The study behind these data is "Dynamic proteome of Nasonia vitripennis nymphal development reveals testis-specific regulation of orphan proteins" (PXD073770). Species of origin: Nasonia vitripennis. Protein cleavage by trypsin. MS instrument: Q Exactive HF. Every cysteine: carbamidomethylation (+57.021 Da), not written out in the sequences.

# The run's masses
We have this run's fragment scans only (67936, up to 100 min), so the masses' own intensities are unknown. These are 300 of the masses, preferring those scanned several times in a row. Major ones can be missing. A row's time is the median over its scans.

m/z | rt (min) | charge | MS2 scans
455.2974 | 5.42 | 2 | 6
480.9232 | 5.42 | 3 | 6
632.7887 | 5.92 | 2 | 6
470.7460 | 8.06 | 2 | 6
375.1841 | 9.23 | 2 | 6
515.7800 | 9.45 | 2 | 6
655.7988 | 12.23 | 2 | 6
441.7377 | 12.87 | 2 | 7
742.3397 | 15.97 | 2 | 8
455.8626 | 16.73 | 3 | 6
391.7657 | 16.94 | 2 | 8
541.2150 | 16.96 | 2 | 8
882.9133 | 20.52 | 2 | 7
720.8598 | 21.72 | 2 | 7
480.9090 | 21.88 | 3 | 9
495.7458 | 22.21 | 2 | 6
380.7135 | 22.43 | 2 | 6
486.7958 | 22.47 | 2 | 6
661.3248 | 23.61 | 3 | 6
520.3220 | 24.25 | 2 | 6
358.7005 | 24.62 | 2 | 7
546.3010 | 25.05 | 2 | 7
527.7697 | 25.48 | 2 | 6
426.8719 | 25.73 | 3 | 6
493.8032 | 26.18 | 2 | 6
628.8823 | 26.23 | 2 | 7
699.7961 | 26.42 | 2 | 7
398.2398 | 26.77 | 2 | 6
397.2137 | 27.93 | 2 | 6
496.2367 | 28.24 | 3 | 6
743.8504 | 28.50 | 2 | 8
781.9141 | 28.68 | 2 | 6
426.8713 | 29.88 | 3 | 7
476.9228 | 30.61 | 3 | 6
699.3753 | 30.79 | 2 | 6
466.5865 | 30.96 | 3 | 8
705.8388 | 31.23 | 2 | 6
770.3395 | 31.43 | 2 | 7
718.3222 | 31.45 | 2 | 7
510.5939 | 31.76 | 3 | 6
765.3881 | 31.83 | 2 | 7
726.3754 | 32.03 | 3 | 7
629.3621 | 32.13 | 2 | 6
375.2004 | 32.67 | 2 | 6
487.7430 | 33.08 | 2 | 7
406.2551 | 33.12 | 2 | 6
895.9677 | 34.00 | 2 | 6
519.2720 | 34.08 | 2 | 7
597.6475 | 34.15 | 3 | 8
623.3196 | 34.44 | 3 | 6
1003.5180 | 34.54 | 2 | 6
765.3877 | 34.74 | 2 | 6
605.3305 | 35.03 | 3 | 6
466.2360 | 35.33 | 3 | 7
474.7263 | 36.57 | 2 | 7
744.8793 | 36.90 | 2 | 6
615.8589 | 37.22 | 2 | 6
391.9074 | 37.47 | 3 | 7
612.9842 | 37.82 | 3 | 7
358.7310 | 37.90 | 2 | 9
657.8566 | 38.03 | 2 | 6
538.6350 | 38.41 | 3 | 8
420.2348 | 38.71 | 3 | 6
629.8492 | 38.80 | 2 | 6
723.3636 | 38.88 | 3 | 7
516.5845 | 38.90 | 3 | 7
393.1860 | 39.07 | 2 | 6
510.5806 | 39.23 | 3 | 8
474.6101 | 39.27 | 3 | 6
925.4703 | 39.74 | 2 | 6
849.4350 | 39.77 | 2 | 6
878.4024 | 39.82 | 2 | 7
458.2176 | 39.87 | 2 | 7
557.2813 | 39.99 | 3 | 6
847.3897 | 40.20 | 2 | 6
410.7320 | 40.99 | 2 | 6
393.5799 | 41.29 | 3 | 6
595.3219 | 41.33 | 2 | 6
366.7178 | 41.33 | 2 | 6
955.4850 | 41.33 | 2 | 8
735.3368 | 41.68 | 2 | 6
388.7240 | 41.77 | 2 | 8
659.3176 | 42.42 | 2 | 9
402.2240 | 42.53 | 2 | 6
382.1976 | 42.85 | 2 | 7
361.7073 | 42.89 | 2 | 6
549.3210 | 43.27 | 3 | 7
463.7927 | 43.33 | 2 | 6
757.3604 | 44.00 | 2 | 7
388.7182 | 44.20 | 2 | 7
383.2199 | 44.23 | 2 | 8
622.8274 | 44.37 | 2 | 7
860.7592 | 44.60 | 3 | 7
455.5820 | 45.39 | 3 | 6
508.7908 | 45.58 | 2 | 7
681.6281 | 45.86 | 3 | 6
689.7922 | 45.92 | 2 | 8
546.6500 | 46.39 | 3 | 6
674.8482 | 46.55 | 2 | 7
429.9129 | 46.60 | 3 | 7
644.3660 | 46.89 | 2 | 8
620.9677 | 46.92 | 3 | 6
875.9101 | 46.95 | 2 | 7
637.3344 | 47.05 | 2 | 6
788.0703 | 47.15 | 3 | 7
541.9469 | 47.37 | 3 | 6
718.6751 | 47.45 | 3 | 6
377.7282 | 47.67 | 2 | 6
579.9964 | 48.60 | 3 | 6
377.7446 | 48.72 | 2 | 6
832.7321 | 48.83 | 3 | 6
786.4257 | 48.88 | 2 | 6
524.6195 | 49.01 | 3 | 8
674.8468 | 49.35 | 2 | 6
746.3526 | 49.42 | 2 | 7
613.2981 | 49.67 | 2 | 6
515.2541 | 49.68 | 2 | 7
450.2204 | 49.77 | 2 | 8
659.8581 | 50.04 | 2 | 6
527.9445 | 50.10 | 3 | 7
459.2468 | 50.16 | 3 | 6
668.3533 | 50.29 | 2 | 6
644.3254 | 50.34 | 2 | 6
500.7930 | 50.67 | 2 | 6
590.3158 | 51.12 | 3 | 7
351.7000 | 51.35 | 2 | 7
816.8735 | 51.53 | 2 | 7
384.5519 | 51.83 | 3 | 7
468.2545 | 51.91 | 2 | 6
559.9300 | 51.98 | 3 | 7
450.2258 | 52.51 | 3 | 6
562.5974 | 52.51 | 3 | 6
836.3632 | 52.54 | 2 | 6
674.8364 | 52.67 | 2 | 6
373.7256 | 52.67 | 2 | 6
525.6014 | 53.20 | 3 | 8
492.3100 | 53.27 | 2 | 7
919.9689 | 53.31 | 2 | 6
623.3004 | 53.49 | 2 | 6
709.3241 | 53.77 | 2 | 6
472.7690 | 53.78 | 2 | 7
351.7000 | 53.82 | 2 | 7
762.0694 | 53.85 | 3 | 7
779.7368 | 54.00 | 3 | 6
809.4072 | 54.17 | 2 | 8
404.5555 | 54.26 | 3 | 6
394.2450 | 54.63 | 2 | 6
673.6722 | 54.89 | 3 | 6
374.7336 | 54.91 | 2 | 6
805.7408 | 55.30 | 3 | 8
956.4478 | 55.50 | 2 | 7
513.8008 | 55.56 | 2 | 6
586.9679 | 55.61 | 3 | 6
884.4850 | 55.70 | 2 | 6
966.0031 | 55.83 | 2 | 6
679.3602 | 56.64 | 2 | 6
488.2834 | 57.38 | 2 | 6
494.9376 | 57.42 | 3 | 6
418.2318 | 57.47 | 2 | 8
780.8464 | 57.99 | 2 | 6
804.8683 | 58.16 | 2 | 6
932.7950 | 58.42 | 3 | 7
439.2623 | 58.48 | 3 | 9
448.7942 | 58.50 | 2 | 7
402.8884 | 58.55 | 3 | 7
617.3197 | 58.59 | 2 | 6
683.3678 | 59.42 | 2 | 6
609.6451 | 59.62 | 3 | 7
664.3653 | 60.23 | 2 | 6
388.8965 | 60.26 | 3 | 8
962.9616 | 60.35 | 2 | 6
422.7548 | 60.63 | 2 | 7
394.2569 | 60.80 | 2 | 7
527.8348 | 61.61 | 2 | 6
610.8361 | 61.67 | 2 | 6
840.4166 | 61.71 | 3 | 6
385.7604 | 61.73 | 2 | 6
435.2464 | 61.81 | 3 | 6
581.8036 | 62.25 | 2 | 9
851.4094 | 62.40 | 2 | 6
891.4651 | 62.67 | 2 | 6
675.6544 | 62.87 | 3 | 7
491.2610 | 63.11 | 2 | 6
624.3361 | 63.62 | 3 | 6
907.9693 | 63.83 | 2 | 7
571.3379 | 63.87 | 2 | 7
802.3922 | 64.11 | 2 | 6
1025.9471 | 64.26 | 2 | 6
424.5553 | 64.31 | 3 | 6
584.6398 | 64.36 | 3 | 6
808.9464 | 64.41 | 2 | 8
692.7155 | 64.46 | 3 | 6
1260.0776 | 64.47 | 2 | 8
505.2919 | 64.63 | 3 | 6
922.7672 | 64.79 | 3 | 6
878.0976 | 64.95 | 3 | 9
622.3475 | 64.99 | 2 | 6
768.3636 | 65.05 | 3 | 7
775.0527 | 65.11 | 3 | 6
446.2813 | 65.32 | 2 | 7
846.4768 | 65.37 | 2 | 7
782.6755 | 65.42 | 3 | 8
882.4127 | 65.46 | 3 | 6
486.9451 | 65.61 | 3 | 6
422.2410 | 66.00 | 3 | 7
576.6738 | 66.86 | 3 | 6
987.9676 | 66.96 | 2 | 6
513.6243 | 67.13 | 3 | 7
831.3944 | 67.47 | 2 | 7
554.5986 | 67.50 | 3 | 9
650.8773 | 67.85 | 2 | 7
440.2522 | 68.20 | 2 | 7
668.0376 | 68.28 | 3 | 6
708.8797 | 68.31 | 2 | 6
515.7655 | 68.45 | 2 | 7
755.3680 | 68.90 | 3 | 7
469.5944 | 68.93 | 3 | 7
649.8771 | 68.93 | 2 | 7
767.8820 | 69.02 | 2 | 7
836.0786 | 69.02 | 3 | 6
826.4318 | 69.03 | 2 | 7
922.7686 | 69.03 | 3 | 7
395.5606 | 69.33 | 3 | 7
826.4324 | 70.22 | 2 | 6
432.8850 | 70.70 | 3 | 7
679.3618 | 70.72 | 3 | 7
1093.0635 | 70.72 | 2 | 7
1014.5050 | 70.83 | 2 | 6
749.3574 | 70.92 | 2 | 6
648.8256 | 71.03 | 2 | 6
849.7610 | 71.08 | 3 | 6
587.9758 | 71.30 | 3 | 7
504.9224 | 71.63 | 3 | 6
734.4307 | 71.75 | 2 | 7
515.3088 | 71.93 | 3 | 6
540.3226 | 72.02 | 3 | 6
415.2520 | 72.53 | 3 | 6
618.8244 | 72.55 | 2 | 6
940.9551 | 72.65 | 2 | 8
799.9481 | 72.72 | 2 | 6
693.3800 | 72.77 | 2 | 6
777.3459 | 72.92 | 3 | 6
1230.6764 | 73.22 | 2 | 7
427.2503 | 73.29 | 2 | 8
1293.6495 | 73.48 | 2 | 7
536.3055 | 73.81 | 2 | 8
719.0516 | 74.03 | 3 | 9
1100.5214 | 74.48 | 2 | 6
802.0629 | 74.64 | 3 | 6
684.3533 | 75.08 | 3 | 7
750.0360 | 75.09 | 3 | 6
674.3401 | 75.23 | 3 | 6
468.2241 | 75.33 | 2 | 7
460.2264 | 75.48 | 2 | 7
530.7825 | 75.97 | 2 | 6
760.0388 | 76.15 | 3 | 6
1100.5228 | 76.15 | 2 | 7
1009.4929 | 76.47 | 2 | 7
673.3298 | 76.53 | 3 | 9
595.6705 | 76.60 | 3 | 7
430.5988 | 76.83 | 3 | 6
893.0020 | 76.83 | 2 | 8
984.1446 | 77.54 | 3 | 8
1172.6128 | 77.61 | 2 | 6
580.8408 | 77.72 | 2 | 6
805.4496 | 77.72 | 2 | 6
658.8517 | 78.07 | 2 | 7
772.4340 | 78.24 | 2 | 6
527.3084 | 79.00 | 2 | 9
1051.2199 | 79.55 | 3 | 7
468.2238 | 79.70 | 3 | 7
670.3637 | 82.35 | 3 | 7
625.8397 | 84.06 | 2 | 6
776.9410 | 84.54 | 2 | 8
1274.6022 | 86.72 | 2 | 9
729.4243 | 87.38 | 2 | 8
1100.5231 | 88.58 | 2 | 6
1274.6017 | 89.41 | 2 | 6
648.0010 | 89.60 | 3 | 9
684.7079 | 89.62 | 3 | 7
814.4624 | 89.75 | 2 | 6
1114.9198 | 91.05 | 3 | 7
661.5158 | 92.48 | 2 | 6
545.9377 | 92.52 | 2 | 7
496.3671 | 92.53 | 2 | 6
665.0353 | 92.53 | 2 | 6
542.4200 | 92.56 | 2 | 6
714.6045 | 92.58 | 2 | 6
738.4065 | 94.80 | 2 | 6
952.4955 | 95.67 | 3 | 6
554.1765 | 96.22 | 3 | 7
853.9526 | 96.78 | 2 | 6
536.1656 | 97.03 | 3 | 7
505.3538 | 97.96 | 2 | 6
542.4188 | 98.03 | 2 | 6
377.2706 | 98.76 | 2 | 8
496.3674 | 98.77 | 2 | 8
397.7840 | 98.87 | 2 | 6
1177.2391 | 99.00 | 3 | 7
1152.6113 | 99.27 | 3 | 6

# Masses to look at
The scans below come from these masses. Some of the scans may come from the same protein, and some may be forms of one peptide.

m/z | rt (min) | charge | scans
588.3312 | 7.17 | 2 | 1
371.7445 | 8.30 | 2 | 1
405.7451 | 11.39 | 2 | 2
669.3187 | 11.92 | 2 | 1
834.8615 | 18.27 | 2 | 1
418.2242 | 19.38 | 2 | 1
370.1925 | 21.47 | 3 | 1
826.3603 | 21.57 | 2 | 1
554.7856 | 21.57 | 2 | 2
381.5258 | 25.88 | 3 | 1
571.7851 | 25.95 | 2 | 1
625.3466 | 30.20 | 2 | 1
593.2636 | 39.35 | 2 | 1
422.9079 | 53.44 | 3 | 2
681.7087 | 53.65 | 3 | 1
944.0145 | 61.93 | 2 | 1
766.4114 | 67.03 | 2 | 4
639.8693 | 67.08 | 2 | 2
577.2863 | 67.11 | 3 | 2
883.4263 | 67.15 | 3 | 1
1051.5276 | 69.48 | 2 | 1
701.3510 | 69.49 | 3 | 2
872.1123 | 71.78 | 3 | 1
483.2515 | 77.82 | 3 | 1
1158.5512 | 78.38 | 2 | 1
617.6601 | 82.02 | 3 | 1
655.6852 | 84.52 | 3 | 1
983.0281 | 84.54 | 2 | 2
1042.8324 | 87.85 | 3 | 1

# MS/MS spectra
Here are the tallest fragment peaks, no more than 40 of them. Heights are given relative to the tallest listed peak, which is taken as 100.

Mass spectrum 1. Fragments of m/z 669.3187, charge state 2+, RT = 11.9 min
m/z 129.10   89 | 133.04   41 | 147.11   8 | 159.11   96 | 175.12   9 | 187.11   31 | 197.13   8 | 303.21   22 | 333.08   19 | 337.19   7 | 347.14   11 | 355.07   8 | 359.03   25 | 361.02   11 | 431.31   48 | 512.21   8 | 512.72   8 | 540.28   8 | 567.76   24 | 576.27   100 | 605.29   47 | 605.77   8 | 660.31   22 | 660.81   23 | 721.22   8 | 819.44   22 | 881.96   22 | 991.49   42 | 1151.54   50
Candidate: SVCGDCLDKRK
Estimated confidence: very high, 99%
Close rivals: nothing close
From: PABS domain-containing protein (A0A7M7T745)
What each peak is: y1-H2O+ at 129.10, imm. C(cam) at 133.04, y1+ at 147.11, a2+ at 159.11, b2+ at 187.11, y2+ at 303.21, CGD internal at 333.08, b3+ at 347.14, y3+ at 431.31, y9-NH3++ at 567.76, y9++ at 576.27, precursor-H2O++ at 660.31, precursor-NH3++ at 660.81, y6+ at 819.44, y8+ at 991.49

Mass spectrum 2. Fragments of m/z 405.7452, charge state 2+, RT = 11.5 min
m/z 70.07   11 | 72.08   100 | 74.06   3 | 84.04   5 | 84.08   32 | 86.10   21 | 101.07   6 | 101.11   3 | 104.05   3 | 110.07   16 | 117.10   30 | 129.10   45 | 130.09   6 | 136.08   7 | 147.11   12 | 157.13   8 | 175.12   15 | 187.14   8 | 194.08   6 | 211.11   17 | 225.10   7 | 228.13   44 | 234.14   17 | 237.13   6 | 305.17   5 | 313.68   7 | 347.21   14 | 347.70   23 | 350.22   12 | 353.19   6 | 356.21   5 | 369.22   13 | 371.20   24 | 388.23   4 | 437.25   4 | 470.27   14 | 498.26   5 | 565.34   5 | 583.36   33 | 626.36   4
Candidate: VQIVHSK
Estimated confidence: very high, 99%
Close rivals: nothing close
From: PABS domain-containing protein (A0A7M7T745)
What each peak is: imm. V at 72.08, imm. Q-NH3 at 84.04, imm. K-NH3 at 84.08, imm. L/I at 86.10, imm. Q at 101.07, imm. K at 101.11, imm. H at 110.07, y1-H2O+ at 129.10, y1-NH3+ at 130.09, y1+ at 147.11, b2-NH3+ at 211.11, HS internal at 225.10, b2+ at 228.13, y2+ at 234.14, VH internal at 237.13, y6-H2O++ at 347.21, y6-NH3++ at 347.70, IVH internal at 350.22, y3-H2O+ at 353.19, y6++ at 356.21, y3+ at 371.20, IVHS internal at 437.25, y4+ at 470.27, y5-H2O+ at 565.34, y5+ at 583.36

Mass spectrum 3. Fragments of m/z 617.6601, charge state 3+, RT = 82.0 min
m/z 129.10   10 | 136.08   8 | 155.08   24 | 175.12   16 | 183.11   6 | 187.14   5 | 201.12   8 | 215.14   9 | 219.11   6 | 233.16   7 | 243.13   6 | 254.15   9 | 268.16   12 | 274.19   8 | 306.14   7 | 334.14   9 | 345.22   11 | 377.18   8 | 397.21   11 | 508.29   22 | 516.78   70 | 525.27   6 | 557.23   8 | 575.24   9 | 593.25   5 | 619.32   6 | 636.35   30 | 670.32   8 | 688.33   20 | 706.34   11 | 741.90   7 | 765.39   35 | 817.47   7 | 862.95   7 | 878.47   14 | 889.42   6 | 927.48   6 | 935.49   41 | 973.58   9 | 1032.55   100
Candidate: ISAFADTIPGLEQYAVR
Estimated confidence: very high, 99%
Close rivals: nothing close
From: T-complex protein 1 subunit theta (100116313, A0A7M7J578)
What each peak is: imm. Y at 136.08, PG internal at 155.08, y1+ at 175.12, b2-H2O+ at 183.11, TI-CO internal at 187.14, b2+ at 201.12, TI internal at 215.14, AF internal at 219.11, LE internal at 243.13, b3-H2O+ at 254.15, IPG internal at 268.16, y2+ at 274.19, SAF internal at 306.14, FAD internal at 334.14, y3+ at 345.22, SAFA internal at 377.18, PGLE internal at 397.21, y4+ at 508.29, y9++ at 516.78, PGLEQ internal at 525.27, y5-NH3+ at 619.32, y5+ at 636.35, b7-H2O+ at 688.33, b7+ at 706.34, y6+ at 765.39, y7+ at 878.47, y8+ at 935.49, y9+ at 1032.55

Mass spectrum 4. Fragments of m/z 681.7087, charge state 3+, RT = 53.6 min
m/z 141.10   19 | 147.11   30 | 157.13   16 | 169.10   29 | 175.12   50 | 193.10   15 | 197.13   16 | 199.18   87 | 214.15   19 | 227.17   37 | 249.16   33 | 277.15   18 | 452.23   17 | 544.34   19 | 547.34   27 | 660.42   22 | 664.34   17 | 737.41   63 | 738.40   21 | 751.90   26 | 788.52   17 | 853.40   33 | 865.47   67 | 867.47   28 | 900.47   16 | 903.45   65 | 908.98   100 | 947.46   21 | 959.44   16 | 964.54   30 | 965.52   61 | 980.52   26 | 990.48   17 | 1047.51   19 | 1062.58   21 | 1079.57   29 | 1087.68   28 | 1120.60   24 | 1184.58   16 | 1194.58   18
Candidate: ILGSGLHSSQVVQGMVFKR
Estimated confidence: high, 90%
Close rivals: nothing close
From: T-complex protein 1 subunit theta (100116313, A0A7M7J578)
What each peak is: y1+ at 175.12, a2+ at 199.18, b2+ at 227.17, y6+ at 737.41, y13++ at 751.90, y7+ at 865.47, y17-NH3++ at 900.47, y17++ at 908.98, y8+ at 964.54, y18++ at 965.52, b10+ at 980.52, b11+ at 1079.57

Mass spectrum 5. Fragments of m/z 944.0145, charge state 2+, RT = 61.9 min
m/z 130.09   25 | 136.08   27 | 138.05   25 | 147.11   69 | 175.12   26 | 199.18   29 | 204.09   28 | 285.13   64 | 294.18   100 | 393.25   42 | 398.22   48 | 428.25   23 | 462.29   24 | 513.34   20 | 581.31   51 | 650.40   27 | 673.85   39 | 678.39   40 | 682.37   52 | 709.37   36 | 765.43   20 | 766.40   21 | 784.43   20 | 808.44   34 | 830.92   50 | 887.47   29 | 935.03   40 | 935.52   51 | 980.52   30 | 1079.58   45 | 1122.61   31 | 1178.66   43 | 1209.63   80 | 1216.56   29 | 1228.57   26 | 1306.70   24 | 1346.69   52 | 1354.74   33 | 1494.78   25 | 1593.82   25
Compared with scan 4, this peptide measures about 156.09 Da lighter. Shared peaks include scan 4's b10+ and b11+. Moved by the same mass, divided by the ion's charge: that scan's y6+ to 581.31 (y5+ here), y7+ to 709.37 (y6+ here), y8+ to 808.44 (y7+ here), y13++ to 673.85 (y12++ here), y17++ to 830.92 (y16++ here).
Candidate: ILGSGLHSSQVVQGMVFK
Estimated confidence: very high, 99%
Close rivals: nothing close
From: T-complex protein 1 subunit theta (100116313, A0A7M7J578)
What each peak is: y1-NH3+ at 130.09, y1+ at 147.11, a2+ at 199.18, y2+ at 294.18, y3+ at 393.25, b5+ at 428.25, y5+ at 581.31, a7+ at 650.40, y12++ at 673.85, b7+ at 678.39, b14++ at 682.37, y6+ at 709.37, b8+ at 765.43, y7+ at 808.44, y16++ at 830.92, y17++ at 887.47, b10+ at 980.52, b11+ at 1079.58, y10+ at 1122.61, b12+ at 1178.66, y11+ at 1209.63, b13+ at 1306.70, y12+ at 1346.69, b15+ at 1494.78, b16+ at 1593.82

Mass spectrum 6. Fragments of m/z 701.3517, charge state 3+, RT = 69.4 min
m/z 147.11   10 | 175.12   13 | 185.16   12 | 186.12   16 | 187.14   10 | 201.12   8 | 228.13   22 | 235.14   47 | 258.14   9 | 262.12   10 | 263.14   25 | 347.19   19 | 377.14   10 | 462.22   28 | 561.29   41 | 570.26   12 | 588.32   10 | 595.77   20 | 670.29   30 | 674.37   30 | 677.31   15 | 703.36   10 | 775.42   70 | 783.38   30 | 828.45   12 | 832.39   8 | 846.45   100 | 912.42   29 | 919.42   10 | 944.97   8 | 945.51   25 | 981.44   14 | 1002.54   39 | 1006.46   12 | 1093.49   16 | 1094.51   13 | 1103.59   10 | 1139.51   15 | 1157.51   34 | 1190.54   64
Candidate: VNHGFDIESTGVATIVDAEK
Estimated confidence: very high, 99%
Close rivals: nothing close
From: T-complex protein 1 subunit theta (100116313, A0A7M7J578)
What each peak is: y1+ at 147.11, a2+ at 186.12, GVA internal at 228.13, y2-H2O+ at 258.14, y3+ at 347.19, y4+ at 462.22, y5+ at 561.29, b11-H2O++ at 570.26, b6+ at 670.29, y6+ at 674.37, y7+ at 775.42, b7+ at 783.38, y8-H2O+ at 828.45, y8+ at 846.45, b8+ at 912.42, y18++ at 944.97, b9-H2O+ at 981.44, y10+ at 1002.54, y11+ at 1103.59, b11-H2O+ at 1139.51
Looks chimeric with: YVINFDYPSSSEDYIHR/3 at m/z 702.33, with y1+ at 175.12, b2+ at 263.14, y6+ at 832.39, y7+ at 919.42, y8+ at 1006.46, y9+ at 1093.49, y10+ at 1190.54

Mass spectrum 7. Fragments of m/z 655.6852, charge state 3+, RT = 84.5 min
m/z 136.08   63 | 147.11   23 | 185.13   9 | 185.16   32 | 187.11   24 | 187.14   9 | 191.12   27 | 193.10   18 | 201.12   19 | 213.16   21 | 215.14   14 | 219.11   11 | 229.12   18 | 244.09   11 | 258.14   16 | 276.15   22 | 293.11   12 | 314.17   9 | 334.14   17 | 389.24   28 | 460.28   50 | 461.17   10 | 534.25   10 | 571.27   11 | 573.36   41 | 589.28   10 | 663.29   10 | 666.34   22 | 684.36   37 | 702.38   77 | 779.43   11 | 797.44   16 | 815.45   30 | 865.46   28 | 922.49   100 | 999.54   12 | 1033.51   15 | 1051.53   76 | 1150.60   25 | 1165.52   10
Candidate: LGITTSEIVEGYEIALEK
Estimated confidence: very high, 99%
Close rivals: nothing close
From: T-complex protein 1 subunit theta (100116313, A0A7M7J578)
What each peak is: imm. Y at 136.08, y1+ at 147.11, IA internal at 185.13, IV-CO internal at 185.16, IT-CO internal at 187.14, VE-CO internal at 201.12, IV internal at 213.16, IT internal at 215.14, VE internal at 229.12, y2-H2O+ at 258.14, y2+ at 276.15, YE internal at 293.11, EIA internal at 314.17, y3+ at 389.24, y4+ at 460.28, y5+ at 573.36, b7-H2O+ at 684.36, b8-H2O+ at 797.44, b8+ at 815.45, y7+ at 865.46, y8+ at 922.49, y9-H2O+ at 1033.51, y9+ at 1051.53, y10+ at 1150.60

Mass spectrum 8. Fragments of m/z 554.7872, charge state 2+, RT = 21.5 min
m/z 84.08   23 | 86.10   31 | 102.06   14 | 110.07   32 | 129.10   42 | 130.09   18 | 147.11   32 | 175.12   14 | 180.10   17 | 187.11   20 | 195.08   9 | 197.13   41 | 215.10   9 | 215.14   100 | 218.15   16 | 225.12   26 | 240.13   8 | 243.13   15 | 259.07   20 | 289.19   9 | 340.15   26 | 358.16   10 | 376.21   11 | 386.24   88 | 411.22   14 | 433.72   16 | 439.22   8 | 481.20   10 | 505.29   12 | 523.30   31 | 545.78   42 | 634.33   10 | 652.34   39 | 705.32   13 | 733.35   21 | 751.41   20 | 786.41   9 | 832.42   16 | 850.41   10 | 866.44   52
Candidate: ELDVEHPAAK
Estimated confidence: very high, 99%
Close rivals: nothing close
From: T-complex protein 1 subunit theta (100116313, A0A7M7J578)
What each peak is: imm. K-NH3 at 84.08, imm. L/I at 86.10, a1+ at 102.06, imm. H at 110.07, y1-H2O+ at 129.10, y1-NH3+ at 130.09, y1+ at 147.11, DV-CO internal at 187.11, DV internal at 215.10, a2+ at 215.14, y2+ at 218.15, b2-H2O+ at 225.12, PAA internal at 240.13, b2+ at 243.13, y3+ at 289.19, b3-H2O+ at 340.15, b3+ at 358.16, y7++ at 376.21, y4+ at 386.24, y8++ at 433.72, b4-H2O+ at 439.22, DVEH internal at 481.20, y5+ at 523.30, precursor-H2O++ at 545.78, y6-H2O+ at 634.33, y6+ at 652.34, b6-H2O+ at 705.32, y7+ at 751.41, y8+ at 866.44

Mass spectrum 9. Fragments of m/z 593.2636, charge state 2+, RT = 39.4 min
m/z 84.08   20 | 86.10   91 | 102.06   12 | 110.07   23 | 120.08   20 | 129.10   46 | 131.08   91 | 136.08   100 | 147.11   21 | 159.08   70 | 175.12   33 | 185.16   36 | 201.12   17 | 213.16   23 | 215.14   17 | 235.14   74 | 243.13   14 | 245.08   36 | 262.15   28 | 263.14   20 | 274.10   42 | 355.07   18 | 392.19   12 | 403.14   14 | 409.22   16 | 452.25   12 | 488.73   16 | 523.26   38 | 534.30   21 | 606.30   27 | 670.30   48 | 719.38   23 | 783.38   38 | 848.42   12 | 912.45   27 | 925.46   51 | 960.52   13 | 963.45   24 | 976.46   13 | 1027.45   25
Candidate: SADELM(+15.99)NFSR
Estimated confidence: very high, 99%
Close rivals: nothing close
From: T-complex protein 1 subunit theta (100116313, A0A7M7J578)
What each peak is: imm. L/I at 86.10, imm. E at 102.06, imm. F at 120.08, a2+ at 131.08, b2+ at 159.08, y1+ at 175.12, EL-CO internal at 215.14, EL internal at 243.13, DE internal at 245.08, y2+ at 262.15, b3+ at 274.10, y6++ at 392.19, b4+ at 403.14, y3+ at 409.22, y4+ at 523.26, y5-CH4SO+ at 606.30, y5+ at 670.30, y6-CH4SO+ at 719.38, y6+ at 783.38, y7-CH4SO+ at 848.42, y8-CH4SO+ at 963.45, y8+ at 1027.45

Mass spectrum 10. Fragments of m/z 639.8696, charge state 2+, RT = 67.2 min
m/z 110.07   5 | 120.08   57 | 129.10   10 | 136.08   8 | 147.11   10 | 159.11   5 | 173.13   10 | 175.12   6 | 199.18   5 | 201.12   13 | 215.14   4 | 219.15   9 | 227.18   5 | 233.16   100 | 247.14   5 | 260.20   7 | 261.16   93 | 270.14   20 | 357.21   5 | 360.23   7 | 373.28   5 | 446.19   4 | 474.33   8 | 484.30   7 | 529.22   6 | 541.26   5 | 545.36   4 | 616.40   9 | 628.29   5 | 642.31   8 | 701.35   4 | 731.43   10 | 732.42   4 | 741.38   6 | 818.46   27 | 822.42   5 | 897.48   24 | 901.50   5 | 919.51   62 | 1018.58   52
Candidate: LFVTSDAATIIK
Estimated confidence: very high, 99%
Close rivals: nothing close
From: T-complex protein 1 subunit theta (100116313, A0A7M7J578)
What each peak is: imm. F at 120.08, y1-H2O+ at 129.10, y1+ at 147.11, VT-CO internal at 173.13, II-CO internal at 199.18, VT internal at 201.12, TI internal at 215.14, FV-CO internal at 219.15, II internal at 227.18, a2+ at 233.16, FV internal at 247.14, y2+ at 260.20, b2+ at 261.16, y7-H2O++ at 357.21, b3+ at 360.23, y3+ at 373.28, y4+ at 474.33, y5+ at 545.36, y6+ at 616.40, y7+ at 731.43, y8+ at 818.46, y9-H2O+ at 901.50, y9+ at 919.51, y10+ at 1018.58

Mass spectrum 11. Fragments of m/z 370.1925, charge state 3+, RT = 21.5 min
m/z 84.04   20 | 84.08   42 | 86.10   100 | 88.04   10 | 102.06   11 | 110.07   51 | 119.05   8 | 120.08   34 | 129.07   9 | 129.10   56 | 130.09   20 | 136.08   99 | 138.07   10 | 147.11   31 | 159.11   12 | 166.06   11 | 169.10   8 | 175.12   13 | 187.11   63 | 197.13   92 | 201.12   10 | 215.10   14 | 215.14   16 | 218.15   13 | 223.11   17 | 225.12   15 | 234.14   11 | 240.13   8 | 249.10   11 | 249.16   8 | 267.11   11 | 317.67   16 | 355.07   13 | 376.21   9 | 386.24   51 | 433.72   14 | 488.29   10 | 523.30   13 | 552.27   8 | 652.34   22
The same neutral mass as scan 8, at another charge and at about the same time. Recurring here: that scan's y1+, y2+, y4+, y5+, y6+, y7++ and y8++.
Candidate: ELDVEHPAAK
Estimated confidence: very high, 99%
Close rivals: nothing close
From: T-complex protein 1 subunit theta (100116313, A0A7M7J578)
What each peak is: imm. E-H2O at 84.04, imm. K-NH3 at 84.08, imm. L/I at 86.10, imm. D at 88.04, a1+ at 102.06, imm. H at 110.07, y1-H2O+ at 129.10, y1-NH3+ at 130.09, y1+ at 147.11, y2-NH3+ at 201.12, a2+ at 215.14, y2+ at 218.15, b2-H2O+ at 225.12, PAA internal at 240.13, y6-H2O++ at 317.67, y7++ at 376.21, y4+ at 386.24, y8++ at 433.72, y5+ at 523.30, y6+ at 652.34

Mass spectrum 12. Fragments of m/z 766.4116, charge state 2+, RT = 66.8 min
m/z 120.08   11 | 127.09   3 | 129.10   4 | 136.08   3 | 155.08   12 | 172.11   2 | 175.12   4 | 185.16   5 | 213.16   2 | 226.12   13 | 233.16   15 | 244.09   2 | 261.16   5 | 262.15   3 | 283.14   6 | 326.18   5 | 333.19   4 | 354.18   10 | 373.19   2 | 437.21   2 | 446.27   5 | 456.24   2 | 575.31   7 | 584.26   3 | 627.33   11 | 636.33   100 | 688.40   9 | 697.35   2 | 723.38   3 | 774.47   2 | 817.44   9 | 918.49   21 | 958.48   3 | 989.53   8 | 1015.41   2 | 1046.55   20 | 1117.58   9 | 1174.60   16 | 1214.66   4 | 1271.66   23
Candidate: FLPGAGATEIELASR
Estimated confidence: very high, 99%
Close rivals: nothing close
From: T-complex protein 1 subunit theta (100116313, A0A7M7J578)
What each peak is: imm. F at 120.08, PG-CO internal at 127.09, PG internal at 155.08, y1+ at 175.12, PGA internal at 226.12, a2+ at 233.16, b2+ at 261.16, y2+ at 262.15, PGAG internal at 283.14, y3+ at 333.19, PGAGA internal at 354.18, y4+ at 446.27, y5+ at 575.31, y13-H2O++ at 627.33, y13++ at 636.33, y6+ at 688.40, y7+ at 817.44, y8+ at 918.49, y9+ at 989.53, y10+ at 1046.55, y11+ at 1117.58, y12+ at 1174.60, y13+ at 1271.66

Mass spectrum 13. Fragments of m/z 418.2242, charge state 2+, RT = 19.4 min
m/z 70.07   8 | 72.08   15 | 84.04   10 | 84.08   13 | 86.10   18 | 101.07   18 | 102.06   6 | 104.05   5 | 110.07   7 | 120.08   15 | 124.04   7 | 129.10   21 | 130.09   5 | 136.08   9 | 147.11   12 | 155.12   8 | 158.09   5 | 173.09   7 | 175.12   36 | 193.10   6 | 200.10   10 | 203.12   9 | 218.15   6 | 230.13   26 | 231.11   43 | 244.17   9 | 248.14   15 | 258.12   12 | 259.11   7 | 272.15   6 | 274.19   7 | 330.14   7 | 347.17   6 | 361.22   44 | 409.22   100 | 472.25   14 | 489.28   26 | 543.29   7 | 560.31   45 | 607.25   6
Candidate: QFAQSVR
Estimated confidence: very high, 99%
Close rivals: nothing close
From: T-complex protein 1 subunit theta (100116313, A0A7M7J578)
What each peak is: imm. V at 72.08, imm. Q-NH3 at 84.04, a1+ at 101.07, imm. F at 120.08, y1-NH3+ at 158.09, y1+ at 175.12, AQ internal at 200.10, a2+ at 248.14, b2-H2O+ at 258.12, b2-NH3+ at 259.11, y5-NH3++ at 272.15, y2+ at 274.19, b3-NH3+ at 330.14, b3+ at 347.17, y3+ at 361.22, precursor-H2O++ at 409.22, y4-NH3+ at 472.25, y4+ at 489.28, y5-NH3+ at 543.29, y5+ at 560.31

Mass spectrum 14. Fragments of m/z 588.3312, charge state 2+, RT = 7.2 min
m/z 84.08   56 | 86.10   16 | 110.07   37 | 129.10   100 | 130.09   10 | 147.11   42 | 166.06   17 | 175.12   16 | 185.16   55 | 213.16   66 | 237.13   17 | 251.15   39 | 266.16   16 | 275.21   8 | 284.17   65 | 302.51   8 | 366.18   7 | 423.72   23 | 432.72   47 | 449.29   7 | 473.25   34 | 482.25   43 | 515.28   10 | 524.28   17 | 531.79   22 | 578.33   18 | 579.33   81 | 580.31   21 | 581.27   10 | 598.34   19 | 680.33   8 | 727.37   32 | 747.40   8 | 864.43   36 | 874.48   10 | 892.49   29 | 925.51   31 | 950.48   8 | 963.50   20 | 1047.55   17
Candidate: LVVHEAKDHK
Estimated confidence: very high, 99%
Close rivals: nothing close
From: T-complex protein 1 subunit theta (100116313, A0A7M7J578)
What each peak is: imm. K-NH3 at 84.08, imm. L/I at 86.10, imm. H at 110.07, y1-H2O+ at 129.10, y1-NH3+ at 130.09, y1+ at 147.11, a2+ at 185.16, b2+ at 213.16, VH internal at 237.13, y2-H2O+ at 266.16, y2+ at 284.17, y7-H2O++ at 423.72, y7++ at 432.72, b4+ at 449.29, y8-H2O++ at 473.25, y8++ at 482.25, b9++ at 515.28, y9++ at 531.79, b5+ at 578.33, precursor-H2O++ at 579.33, y5+ at 598.34, y6+ at 727.37, y7+ at 864.43, b8-H2O+ at 874.48, b8+ at 892.49, y8+ at 963.50

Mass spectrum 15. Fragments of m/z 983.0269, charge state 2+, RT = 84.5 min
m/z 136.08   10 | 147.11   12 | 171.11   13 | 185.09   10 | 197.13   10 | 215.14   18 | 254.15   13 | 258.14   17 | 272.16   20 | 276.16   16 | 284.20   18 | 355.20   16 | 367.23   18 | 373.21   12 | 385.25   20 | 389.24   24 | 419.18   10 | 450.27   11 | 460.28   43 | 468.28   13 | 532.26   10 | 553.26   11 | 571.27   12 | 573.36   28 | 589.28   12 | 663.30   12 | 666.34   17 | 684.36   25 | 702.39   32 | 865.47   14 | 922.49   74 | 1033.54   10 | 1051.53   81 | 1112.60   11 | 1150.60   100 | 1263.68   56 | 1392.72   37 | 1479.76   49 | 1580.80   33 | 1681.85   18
Same neutral mass as scan 7, at another charge and at about the same time. The peaks in common include scan 7's y2+, y3+, y4+, y5+, y7+, y8+, y9+ and y10+.
Candidate: LGITTSEIVEGYEIALEK
Estimated confidence: very high, 99%
Close rivals: nothing close
From: T-complex protein 1 subunit theta (100116313, A0A7M7J578)
What each peak is: imm. Y at 136.08, y1+ at 147.11, b2+ at 171.11, IT-H2O internal at 197.13, IT internal at 215.14, GIT-H2O internal at 254.15, y2-H2O+ at 258.14, GIT internal at 272.16, y2+ at 276.16, b3+ at 284.20, b4-H2O+ at 367.23, GITT internal at 373.21, b4+ at 385.25, y3+ at 389.24, TTSE internal at 419.18, y4+ at 460.28, b5-H2O+ at 468.28, y5+ at 573.36, b7-H2O+ at 684.36, y7+ at 865.47, y8+ at 922.49, y9+ at 1051.53, y10+ at 1150.60, y11+ at 1263.68, y13+ at 1479.76, y14+ at 1580.80, y15+ at 1681.85

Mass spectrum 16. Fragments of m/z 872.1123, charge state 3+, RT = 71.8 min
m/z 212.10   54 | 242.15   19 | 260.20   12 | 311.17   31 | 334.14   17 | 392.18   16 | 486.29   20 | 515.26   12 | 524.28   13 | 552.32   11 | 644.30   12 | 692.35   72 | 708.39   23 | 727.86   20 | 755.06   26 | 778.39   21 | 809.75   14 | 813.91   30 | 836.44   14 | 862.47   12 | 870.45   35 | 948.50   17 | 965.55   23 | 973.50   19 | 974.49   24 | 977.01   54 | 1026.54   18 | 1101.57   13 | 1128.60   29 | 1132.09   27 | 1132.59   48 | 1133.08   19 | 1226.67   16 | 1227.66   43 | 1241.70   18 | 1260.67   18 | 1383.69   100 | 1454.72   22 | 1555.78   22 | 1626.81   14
Candidate: TSYPNVGGVLATAPGQQHQWYLAR
Estimated confidence: very high, 99%
Close rivals: nothing close
From: 3'(2'),5'-bisphosphate nucleotidase 1 (100121277, A0A7M7QXY6)
What each peak is: PN internal at 212.10, PNV internal at 311.17, b3-H2O+ at 334.14, PNVGGV internal at 524.28, b6-H2O+ at 644.30, y11++ at 692.35, y5+ at 708.39, y12++ at 727.86, y21+++ at 755.06, y13++ at 778.39, y14++ at 813.91, y6+ at 836.44, y15++ at 870.45, y17++ at 948.50, y7+ at 973.50, y18++ at 977.01, y19++ at 1026.54, y8+ at 1101.57, y21++ at 1132.09, y21++ 13C at 1132.59, y11+ at 1383.69, y12+ at 1454.72, y13+ at 1555.78, y14+ at 1626.81

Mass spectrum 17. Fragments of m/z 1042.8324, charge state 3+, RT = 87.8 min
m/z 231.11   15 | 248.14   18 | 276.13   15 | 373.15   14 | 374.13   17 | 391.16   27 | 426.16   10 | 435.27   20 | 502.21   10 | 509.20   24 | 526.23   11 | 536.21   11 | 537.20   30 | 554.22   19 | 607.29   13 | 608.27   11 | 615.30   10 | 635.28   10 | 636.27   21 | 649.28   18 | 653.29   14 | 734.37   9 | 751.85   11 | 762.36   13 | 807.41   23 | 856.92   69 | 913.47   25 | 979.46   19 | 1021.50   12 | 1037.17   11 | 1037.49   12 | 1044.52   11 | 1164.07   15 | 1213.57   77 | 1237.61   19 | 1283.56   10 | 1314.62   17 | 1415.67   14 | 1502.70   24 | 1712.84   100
Candidate: QFDYVFGDLTDIPISTTPHGDAWDFIR
Estimated confidence: very high, 99%
Close rivals: nothing close
From: PABS domain-containing protein (A0A7M7T745)
What each peak is: a2+ at 248.14, b2+ at 276.13, b3-H2O+ at 373.15, b3-NH3+ at 374.13, b3+ at 391.16, FDY internal at 426.16, y3+ at 435.27, a4+ at 526.23, b4-H2O+ at 536.21, b4-NH3+ at 537.20, b4+ at 554.22, y10++ at 607.29, b5-H2O+ at 635.28, b5-NH3+ at 636.27, b5+ at 653.29, y13++ at 751.85, y6+ at 807.41, y15++ at 856.92, y16++ at 913.47, y8+ at 979.46, y18++ at 1021.50, y21++ at 1164.07, y10+ at 1213.57, y22++ at 1237.61, b11-H2O+ at 1283.56, y11+ at 1314.62, y12+ at 1415.67, y13+ at 1502.70, y15+ at 1712.84

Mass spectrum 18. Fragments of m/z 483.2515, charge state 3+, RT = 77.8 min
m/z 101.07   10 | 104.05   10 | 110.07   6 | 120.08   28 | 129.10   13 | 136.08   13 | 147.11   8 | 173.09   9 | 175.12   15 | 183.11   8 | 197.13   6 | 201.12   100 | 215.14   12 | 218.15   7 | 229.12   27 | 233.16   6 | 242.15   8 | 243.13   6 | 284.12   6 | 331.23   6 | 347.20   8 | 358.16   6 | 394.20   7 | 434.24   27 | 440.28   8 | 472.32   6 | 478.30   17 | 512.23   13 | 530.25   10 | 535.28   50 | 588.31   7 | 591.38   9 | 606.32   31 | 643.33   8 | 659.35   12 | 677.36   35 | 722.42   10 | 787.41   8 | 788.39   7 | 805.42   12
Candidate: DLETALQAATSATR
Estimated confidence: very high, 99%
Close rivals: nothing close
From: PABS domain-containing protein (A0A7M7T745)
What each peak is: imm. Q at 101.07, TA internal at 173.09, y1+ at 175.12, a2+ at 201.12, b2+ at 229.12, LQ internal at 242.15, y3+ at 347.20, b3+ at 358.16, y4+ at 434.24, b5-H2O+ at 512.23, b5+ at 530.25, y5+ at 535.28, y6-H2O+ at 588.31, y6+ at 606.32, b6+ at 643.33, y7-H2O+ at 659.35, y7+ at 677.36, y8-H2O+ at 787.41, y8-NH3+ at 788.39, y8+ at 805.42
Looks chimeric with: ELMIFLAK/2 at m/z 482.78, with y1+ at 147.11, y2+ at 218.15, b2+ at 243.13, y3+ at 331.23, y4+ at 478.30, y5+ at 591.38, y6+ at 722.42

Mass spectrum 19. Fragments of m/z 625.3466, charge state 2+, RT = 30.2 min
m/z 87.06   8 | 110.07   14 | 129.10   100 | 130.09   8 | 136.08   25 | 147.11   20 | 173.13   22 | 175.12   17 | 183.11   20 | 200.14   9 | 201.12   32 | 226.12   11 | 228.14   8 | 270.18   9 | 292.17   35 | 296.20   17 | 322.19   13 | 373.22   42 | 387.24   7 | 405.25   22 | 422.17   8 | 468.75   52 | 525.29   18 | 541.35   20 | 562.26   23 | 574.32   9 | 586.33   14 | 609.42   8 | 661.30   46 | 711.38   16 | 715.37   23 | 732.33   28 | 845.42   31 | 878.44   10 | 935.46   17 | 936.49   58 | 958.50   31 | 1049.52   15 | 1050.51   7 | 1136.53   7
Candidate: VTLPQHLENAK
Estimated confidence: very high, 99%
Close rivals: nothing close
From: 3'(2'),5'-bisphosphate nucleotidase 1 (100121277, A0A7M7QXY6)
What each peak is: imm. N at 87.06, imm. H at 110.07, y1-H2O+ at 129.10, y1-NH3+ at 130.09, y1+ at 147.11, a2+ at 173.13, b2-H2O+ at 183.11, y2-H2O+ at 200.14, b2+ at 201.12, b3-H2O+ at 296.20, y8++ at 468.75, y9++ at 525.29, y5+ at 574.32, y6+ at 711.38, y8+ at 936.49
Looks chimeric with: LSNGYENVPTR/2 at m/z 625.31, with y1+ at 175.12, y3+ at 373.22, y5+ at 586.33, y6+ at 715.37, y7+ at 878.44, y8+ at 935.46, y10+ at 1136.53

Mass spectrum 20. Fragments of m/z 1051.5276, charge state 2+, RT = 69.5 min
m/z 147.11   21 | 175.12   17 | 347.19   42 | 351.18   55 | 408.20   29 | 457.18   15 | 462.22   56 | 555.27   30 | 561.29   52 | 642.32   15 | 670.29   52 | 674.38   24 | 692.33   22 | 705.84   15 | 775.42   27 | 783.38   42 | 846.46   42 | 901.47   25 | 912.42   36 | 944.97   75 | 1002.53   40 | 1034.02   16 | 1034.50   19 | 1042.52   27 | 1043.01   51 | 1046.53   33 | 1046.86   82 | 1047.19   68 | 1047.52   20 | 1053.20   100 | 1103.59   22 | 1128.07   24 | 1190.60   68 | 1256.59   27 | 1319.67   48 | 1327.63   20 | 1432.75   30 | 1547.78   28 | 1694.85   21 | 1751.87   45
The same neutral mass as scan 6, at another charge and at about the same time. Shared peaks include that scan's y3+, y4+, y5+, y6+, y7+, y8+, y11+ and y18++.
Candidate: VNHGFDIESTGVATIVDAEK
Estimated confidence: very high, 99%
Close rivals: nothing close
From: T-complex protein 1 subunit theta (100116313, A0A7M7J578)
What each peak is: y1+ at 147.11, y3+ at 347.19, b3+ at 351.18, b4+ at 408.20, HGFD internal at 457.18, y4+ at 462.22, b5+ at 555.27, y5+ at 561.29, b6+ at 670.29, y6+ at 674.38, b14-H2O++ at 705.84, y7+ at 775.42, b7+ at 783.38, y8+ at 846.46, b8+ at 912.42, y18++ at 944.97, precursor-H2O++ at 1042.52, precursor-NH3++ at 1043.01, y11+ at 1103.59, b12+ at 1256.59, y13+ at 1319.67, b13+ at 1327.63, y14+ at 1432.75, y15+ at 1547.78, y16+ at 1694.85, y17+ at 1751.87

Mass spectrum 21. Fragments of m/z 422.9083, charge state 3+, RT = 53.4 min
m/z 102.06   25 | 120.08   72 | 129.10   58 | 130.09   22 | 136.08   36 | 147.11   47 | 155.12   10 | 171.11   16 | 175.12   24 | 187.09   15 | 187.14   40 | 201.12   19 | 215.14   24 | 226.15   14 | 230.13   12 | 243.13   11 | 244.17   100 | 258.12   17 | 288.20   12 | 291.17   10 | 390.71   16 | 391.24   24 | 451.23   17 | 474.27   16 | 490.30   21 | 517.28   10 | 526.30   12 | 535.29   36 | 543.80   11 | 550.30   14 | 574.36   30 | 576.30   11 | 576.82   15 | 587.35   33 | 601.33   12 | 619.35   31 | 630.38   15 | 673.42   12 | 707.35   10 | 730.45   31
Candidate: KFSTALEVFPK
Estimated confidence: very high, 99%
Close rivals: nothing close
From: T-complex protein 1 subunit theta (100116313, A0A7M7J578)
What each peak is: imm. E at 102.06, imm. F at 120.08, y1-H2O+ at 129.10, y1-NH3+ at 130.09, y1+ at 147.11, y2-H2O+ at 226.15, y2+ at 244.17, y4+ at 490.30, b5-H2O+ at 517.28, b5+ at 535.29, y5+ at 619.35
Looks chimeric with: LGVGLLSGK/2 at m/z 422.27, with b2+ at 171.11, y3+ at 291.17, y6+ at 574.36, y7+ at 673.42, y8+ at 730.45

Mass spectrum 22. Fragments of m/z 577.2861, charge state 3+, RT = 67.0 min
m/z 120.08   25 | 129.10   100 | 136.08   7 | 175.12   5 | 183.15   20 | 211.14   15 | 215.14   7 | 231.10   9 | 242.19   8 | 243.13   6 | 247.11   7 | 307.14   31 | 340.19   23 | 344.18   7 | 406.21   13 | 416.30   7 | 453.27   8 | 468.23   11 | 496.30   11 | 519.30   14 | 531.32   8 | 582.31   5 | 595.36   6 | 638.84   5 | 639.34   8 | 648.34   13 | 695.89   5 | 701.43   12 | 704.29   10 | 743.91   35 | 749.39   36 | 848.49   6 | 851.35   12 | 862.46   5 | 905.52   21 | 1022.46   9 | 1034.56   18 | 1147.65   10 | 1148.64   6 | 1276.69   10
Candidate: QYGKEDFITELVCK
Estimated confidence: high, 90%
Close rivals: nothing close
From: T-complex protein 1 subunit theta (100116313, A0A7M7J578)
What each peak is: imm. F at 120.08, y1-H2O+ at 129.10, imm. Y at 136.08, y2+ at 307.14, ITE internal at 344.18, y3+ at 406.21, y4+ at 519.30, y5+ at 648.34, b6-NH3+ at 704.29, y6+ at 749.39, b7-NH3+ at 851.35
Looks chimeric with: IKPLEIEGFGIDKLR/3 at m/z 576.67, with y1+ at 175.12, b2+ at 242.19, y3+ at 416.30, y4+ at 531.32, y6+ at 701.43, y7+ at 848.49, y8+ at 905.52, y9+ at 1034.56, y11+ at 1276.69

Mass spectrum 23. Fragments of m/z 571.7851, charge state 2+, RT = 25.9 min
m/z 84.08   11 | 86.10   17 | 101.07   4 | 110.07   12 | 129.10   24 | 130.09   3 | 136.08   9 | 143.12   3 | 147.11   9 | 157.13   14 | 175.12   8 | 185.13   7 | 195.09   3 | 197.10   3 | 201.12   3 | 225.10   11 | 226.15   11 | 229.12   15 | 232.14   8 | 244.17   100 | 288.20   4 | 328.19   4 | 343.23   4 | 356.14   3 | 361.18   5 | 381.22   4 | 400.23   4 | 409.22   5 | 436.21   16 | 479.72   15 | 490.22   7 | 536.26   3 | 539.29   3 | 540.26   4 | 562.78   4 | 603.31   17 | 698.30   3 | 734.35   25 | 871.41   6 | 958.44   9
Candidate: ALSHMIEEGR
Estimated confidence: very high, 99%
Close rivals: nothing close
From: PABS domain-containing protein (A0A7M7T745)
What each peak is: imm. L/I at 86.10, imm. H at 110.07, a2+ at 157.13, y1+ at 175.12, b2+ at 185.13, SH-CO internal at 197.10, LS internal at 201.12, SH internal at 225.10, y2+ at 232.14, a3+ at 244.17, SHM internal at 356.14, y3+ at 361.18, a4+ at 381.22, b4+ at 409.22, y7++ at 436.21, y8++ at 479.72, y4+ at 490.22, y9++ at 536.26, b5+ at 540.26, precursor-H2O++ at 562.78, y5+ at 603.31, y6+ at 734.35, y7+ at 871.41, y8+ at 958.44

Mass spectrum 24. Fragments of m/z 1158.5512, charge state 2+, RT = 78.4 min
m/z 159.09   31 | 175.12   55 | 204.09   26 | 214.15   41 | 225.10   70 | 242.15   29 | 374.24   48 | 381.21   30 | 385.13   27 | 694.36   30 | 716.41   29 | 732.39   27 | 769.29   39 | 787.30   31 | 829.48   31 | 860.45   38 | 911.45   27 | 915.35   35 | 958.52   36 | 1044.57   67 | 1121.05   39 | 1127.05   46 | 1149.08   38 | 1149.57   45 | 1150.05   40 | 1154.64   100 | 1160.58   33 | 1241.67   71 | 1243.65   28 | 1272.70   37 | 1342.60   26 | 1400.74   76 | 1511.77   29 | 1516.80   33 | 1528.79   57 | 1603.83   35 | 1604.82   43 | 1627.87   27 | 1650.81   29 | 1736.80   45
Candidate: SHCDSTVQGALDALQSDEILR selected as M+1
Estimated confidence: very high, 99%
Close rivals: nothing close
From: 3'(2'),5'-bisphosphate nucleotidase 1 (100121277, A0A7M7QXY6)
What each peak is: y1+ at 175.12, b2+ at 225.10, GAL internal at 242.15, b3+ at 385.13, y6+ at 732.39, b7-H2O+ at 769.29, b7+ at 787.30, y7+ at 860.45, b8+ at 915.35, y9+ at 1044.57, y11+ at 1272.70, y13+ at 1400.74, y14-NH3+ at 1511.77, y14+ at 1528.79, y15+ at 1627.87

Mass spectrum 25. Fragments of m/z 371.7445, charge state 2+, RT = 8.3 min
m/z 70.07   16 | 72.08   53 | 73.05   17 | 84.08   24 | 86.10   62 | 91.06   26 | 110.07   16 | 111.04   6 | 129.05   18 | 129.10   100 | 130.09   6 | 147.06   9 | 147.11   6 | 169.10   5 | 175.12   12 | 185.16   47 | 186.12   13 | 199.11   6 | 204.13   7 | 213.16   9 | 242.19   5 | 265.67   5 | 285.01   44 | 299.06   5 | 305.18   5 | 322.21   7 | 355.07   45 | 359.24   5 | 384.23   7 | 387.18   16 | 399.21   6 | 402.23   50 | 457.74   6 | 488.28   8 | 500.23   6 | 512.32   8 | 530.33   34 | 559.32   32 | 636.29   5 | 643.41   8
Candidate: VLKPTGK
Estimated confidence: very high, 99%
Close rivals: nothing close
From: PABS domain-containing protein (A0A7M7T745)
What each peak is: imm. P at 70.07, imm. V at 72.08, imm. K-NH3 at 84.08, imm. L/I at 86.10, y1-H2O+ at 129.10, y1-NH3+ at 130.09, y1+ at 147.11, a2+ at 185.16, y2-H2O+ at 186.12, PT internal at 199.11, y2+ at 204.13, b2+ at 213.16, LK internal at 242.19, y5++ at 265.67, y3+ at 305.18, y6++ at 322.21, y4-H2O+ at 384.23, y4+ at 402.23, y5-H2O+ at 512.32, y5+ at 530.33, y6+ at 643.41

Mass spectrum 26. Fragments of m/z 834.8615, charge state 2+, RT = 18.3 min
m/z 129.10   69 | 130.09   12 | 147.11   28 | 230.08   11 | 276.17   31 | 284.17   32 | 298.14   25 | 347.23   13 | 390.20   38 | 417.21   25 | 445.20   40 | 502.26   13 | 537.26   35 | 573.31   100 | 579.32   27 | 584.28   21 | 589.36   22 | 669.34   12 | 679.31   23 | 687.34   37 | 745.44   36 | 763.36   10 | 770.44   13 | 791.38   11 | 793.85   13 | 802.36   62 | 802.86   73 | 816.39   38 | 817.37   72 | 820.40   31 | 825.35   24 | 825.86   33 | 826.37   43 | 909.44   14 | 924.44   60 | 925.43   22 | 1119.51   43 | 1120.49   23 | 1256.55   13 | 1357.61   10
Candidate: YM(+15.99)THGNGASCPESLK selected as M+1
Estimated confidence: high, 90%
Close rivals: nothing close
From: PABS domain-containing protein (A0A7M7T745)
What each peak is: y1-H2O+ at 129.10, y1-NH3+ at 130.09, y1+ at 147.11, y3+ at 347.23, y13++ at 679.31, precursor-CH4SO++ at 802.36, precursor-CH4SO++ 13C at 802.86, y7+ at 820.40, precursor-H2O++ at 825.35, precursor-H2O++ 13C at 825.86, precursor-H2O++ 13C2 at 826.37, y11+ at 1119.51, y13+ at 1357.61

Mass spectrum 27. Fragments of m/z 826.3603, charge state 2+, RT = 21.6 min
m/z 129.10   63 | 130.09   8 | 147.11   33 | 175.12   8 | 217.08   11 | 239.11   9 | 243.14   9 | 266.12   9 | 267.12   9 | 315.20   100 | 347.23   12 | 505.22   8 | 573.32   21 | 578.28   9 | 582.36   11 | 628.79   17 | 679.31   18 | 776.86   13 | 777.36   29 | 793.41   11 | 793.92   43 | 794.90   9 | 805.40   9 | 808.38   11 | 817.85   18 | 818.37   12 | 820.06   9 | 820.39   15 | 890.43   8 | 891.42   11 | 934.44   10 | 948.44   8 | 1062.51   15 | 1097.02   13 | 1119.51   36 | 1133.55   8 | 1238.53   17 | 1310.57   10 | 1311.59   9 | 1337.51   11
Candidate: YMTHGNGASCPESLK
Estimated confidence: very high, 99%
Close rivals: nothing close
From: PABS domain-containing protein (A0A7M7T745)
What each peak is: y1-H2O+ at 129.10, y1-NH3+ at 130.09, y1+ at 147.11, a2+ at 267.12, y3+ at 347.23, y5+ at 573.32, y12++ at 628.79, y13++ at 679.31, precursor-NH3++ at 817.85, y7+ at 820.39, y8+ at 891.42, y9+ at 948.44, y11+ at 1119.51

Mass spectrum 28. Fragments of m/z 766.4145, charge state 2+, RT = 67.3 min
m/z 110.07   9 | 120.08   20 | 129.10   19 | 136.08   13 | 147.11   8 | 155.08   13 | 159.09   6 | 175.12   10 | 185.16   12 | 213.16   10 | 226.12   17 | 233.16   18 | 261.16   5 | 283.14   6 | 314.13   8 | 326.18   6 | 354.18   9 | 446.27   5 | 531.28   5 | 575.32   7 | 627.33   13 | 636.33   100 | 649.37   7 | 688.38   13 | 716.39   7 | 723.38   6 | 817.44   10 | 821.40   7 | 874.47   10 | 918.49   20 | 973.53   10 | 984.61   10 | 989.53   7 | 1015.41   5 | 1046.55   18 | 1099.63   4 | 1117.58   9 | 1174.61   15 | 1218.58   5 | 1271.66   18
Same precursor as scan 12. The peaks in common include that scan's y7+, y8+, y9+, y10+, y11+, y12+, y13+ and y13++.
Candidate: FLPGAGATEIELASR
Estimated confidence: high, 90%
Close rivals: nothing close
From: T-complex protein 1 subunit theta (100116313, A0A7M7J578)
What each peak is: imm. F at 120.08, PG internal at 155.08, y1+ at 175.12, PGA internal at 226.12, a2+ at 233.16, b2+ at 261.16, PGAG internal at 283.14, PGAGA internal at 354.18, y4+ at 446.27, y5+ at 575.32, y13-H2O++ at 627.33, y13++ at 636.33, y7+ at 817.44, y8+ at 918.49, y9+ at 989.53, y10+ at 1046.55, y11+ at 1117.58, y12+ at 1174.61, y13+ at 1271.66

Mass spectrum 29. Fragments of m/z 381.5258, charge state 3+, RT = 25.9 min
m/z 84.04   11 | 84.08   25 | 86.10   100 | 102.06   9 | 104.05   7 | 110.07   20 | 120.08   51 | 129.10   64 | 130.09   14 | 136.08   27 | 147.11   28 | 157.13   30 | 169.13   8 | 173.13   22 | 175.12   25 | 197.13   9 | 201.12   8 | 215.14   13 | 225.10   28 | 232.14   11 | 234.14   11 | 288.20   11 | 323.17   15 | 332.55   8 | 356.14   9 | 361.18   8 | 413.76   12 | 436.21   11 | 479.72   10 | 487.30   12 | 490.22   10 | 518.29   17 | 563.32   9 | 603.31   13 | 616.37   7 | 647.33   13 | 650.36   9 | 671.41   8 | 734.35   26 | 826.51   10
The same neutral mass as scan 23, at another charge and at about the same time. Recurring here: scan 23's y1+, y2+, y3+, y4+, y5+, y6+, y7++ and y8++.
Candidate: ALSHMIEEGR
Estimated confidence: very high, 99%
Close rivals: nothing close
From: PABS domain-containing protein (A0A7M7T745)
What each peak is: imm. E-H2O at 84.04, imm. L/I at 86.10, imm. E at 102.06, imm. M at 104.05, imm. H at 110.07, a2+ at 157.13, y1+ at 175.12, y2+ at 232.14, SHM internal at 356.14, y3+ at 361.18, y7++ at 436.21, y8++ at 479.72, y4+ at 490.22, y5+ at 603.31, y6+ at 734.35

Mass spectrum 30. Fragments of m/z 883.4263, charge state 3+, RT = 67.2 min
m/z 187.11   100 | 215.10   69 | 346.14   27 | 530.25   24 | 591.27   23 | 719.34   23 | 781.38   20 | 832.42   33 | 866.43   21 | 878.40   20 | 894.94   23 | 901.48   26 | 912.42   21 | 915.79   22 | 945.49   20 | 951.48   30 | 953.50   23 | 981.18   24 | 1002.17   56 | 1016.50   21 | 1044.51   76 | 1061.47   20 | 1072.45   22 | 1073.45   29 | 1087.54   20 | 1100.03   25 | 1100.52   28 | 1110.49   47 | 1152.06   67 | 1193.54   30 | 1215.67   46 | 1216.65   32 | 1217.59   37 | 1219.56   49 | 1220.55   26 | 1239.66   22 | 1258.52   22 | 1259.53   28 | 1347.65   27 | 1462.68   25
Candidate: DVMSQGELNIVDKGTNDLQTEADR
Estimated confidence: high, 90%
Close rivals: nothing close
From: 3'(2'),5'-bisphosphate nucleotidase 1 (100121277, A0A7M7QXY6)
What each peak is: a2+ at 187.11, b2+ at 215.10, b3+ at 346.14, y5+ at 591.27, y6+ at 719.34, y14++ at 781.38, y7+ at 832.42, y16++ at 894.94, y17++ at 951.48, y19++ at 1044.51, y9+ at 1061.47, y20-NH3++ at 1100.03, y21++ at 1152.06, y22++ at 1217.59, y11+ at 1219.56, y12+ at 1347.65, y13+ at 1462.68

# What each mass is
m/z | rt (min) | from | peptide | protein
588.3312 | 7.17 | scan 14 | LVVHEAKDHK | T-complex protein 1 subunit theta (A0A7M7J578)
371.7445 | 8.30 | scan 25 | VLKPTGK | PABS domain-containing protein (A0A7M7T745)
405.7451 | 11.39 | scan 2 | VQIVHSK | PABS domain-containing protein (A0A7M7T745)
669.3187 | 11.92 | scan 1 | SVCGDCLDKRK | PABS domain-containing protein (A0A7M7T745)
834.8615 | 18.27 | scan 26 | YM(+15.99)THGNGASCPESLK selected as M+1 | PABS domain-containing protein (A0A7M7T745)
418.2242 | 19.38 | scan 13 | QFAQSVR | T-complex protein 1 subunit theta (A0A7M7J578)
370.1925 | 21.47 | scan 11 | ELDVEHPAAK | T-complex protein 1 subunit theta (A0A7M7J578)
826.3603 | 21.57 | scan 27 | YMTHGNGASCPESLK | PABS domain-containing protein (A0A7M7T745)
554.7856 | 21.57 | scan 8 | ELDVEHPAAK | T-complex protein 1 subunit theta (A0A7M7J578)
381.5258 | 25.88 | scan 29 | ALSHMIEEGR | PABS domain-containing protein (A0A7M7T745)
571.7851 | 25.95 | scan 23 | ALSHMIEEGR | PABS domain-containing protein (A0A7M7T745)
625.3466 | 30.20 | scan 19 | VTLPQHLENAK | 3'(2'),5'-bisphosphate nucleotidase 1 (A0A7M7QXY6)
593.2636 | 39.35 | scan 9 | SADELM(+15.99)NFSR | T-complex protein 1 subunit theta (A0A7M7J578)
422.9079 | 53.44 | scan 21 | KFSTALEVFPK | T-complex protein 1 subunit theta (A0A7M7J578)
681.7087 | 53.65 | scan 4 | ILGSGLHSSQVVQGMVFKR | T-complex protein 1 subunit theta (A0A7M7J578)
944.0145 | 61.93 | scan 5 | ILGSGLHSSQVVQGMVFK | T-complex protein 1 subunit theta (A0A7M7J578)
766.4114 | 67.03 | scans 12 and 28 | FLPGAGATEIELASR | T-complex protein 1 subunit theta (A0A7M7J578)
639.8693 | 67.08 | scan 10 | LFVTSDAATIIK | T-complex protein 1 subunit theta (A0A7M7J578)
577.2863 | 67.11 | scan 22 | QYGKEDFITELVCK | T-complex protein 1 subunit theta (A0A7M7J578)
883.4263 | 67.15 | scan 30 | DVMSQGELNIVDKGTNDLQTEADR | 3'(2'),5'-bisphosphate nucleotidase 1 (A0A7M7QXY6)
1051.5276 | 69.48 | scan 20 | VNHGFDIESTGVATIVDAEK | T-complex protein 1 subunit theta (A0A7M7J578)
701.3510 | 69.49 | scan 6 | VNHGFDIESTGVATIVDAEK | T-complex protein 1 subunit theta (A0A7M7J578)
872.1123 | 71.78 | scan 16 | TSYPNVGGVLATAPGQQHQWYLAR | 3'(2'),5'-bisphosphate nucleotidase 1 (A0A7M7QXY6)
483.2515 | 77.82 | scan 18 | DLETALQAATSATR | PABS domain-containing protein (A0A7M7T745)
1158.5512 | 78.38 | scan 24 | SHCDSTVQGALDALQSDEILR selected as M+1 | 3'(2'),5'-bisphosphate nucleotidase 1 (A0A7M7QXY6)
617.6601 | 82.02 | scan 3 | ISAFADTIPGLEQYAVR | T-complex protein 1 subunit theta (A0A7M7J578)
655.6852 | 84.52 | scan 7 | LGITTSEIVEGYEIALEK | T-complex protein 1 subunit theta (A0A7M7J578)
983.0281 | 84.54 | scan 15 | LGITTSEIVEGYEIALEK | T-complex protein 1 subunit theta (A0A7M7J578)
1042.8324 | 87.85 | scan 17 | QFDYVFGDLTDIPISTTPHGDAWDFIR | PABS domain-containing protein (A0A7M7T745)

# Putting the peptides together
- Scans 1, 2, 17, 18, 23, 25, 26, 27 and 29: 7 peptides of PABS domain-containing protein (A0A7M7T745). These scans cover residues 105-118, 161-167, 246-256, 270-306 and 315-336 of its 373 residues.
- Scans 3, 4, 5, 6, 7, 8, 9, 10, 11, 12, 13, 14, 15, 20, 21, 22 and 28: 13 peptides of T-complex protein 1 subunit theta (100116313, A0A7M7J578). These scans cover residues 38-44, 63-84, 121-138, 146-155, 172-185, 212-230, 266-275, 413-455 and 481-500 of its 552 residues.
- Scans 16, 19, 24 and 30: 4 peptides of 3'(2'),5'-bisphosphate nucleotidase 1 (100121277, A0A7M7QXY6). These scans cover residues 28-51, 97-107, 194-214 and 273-296 of its 306 residues.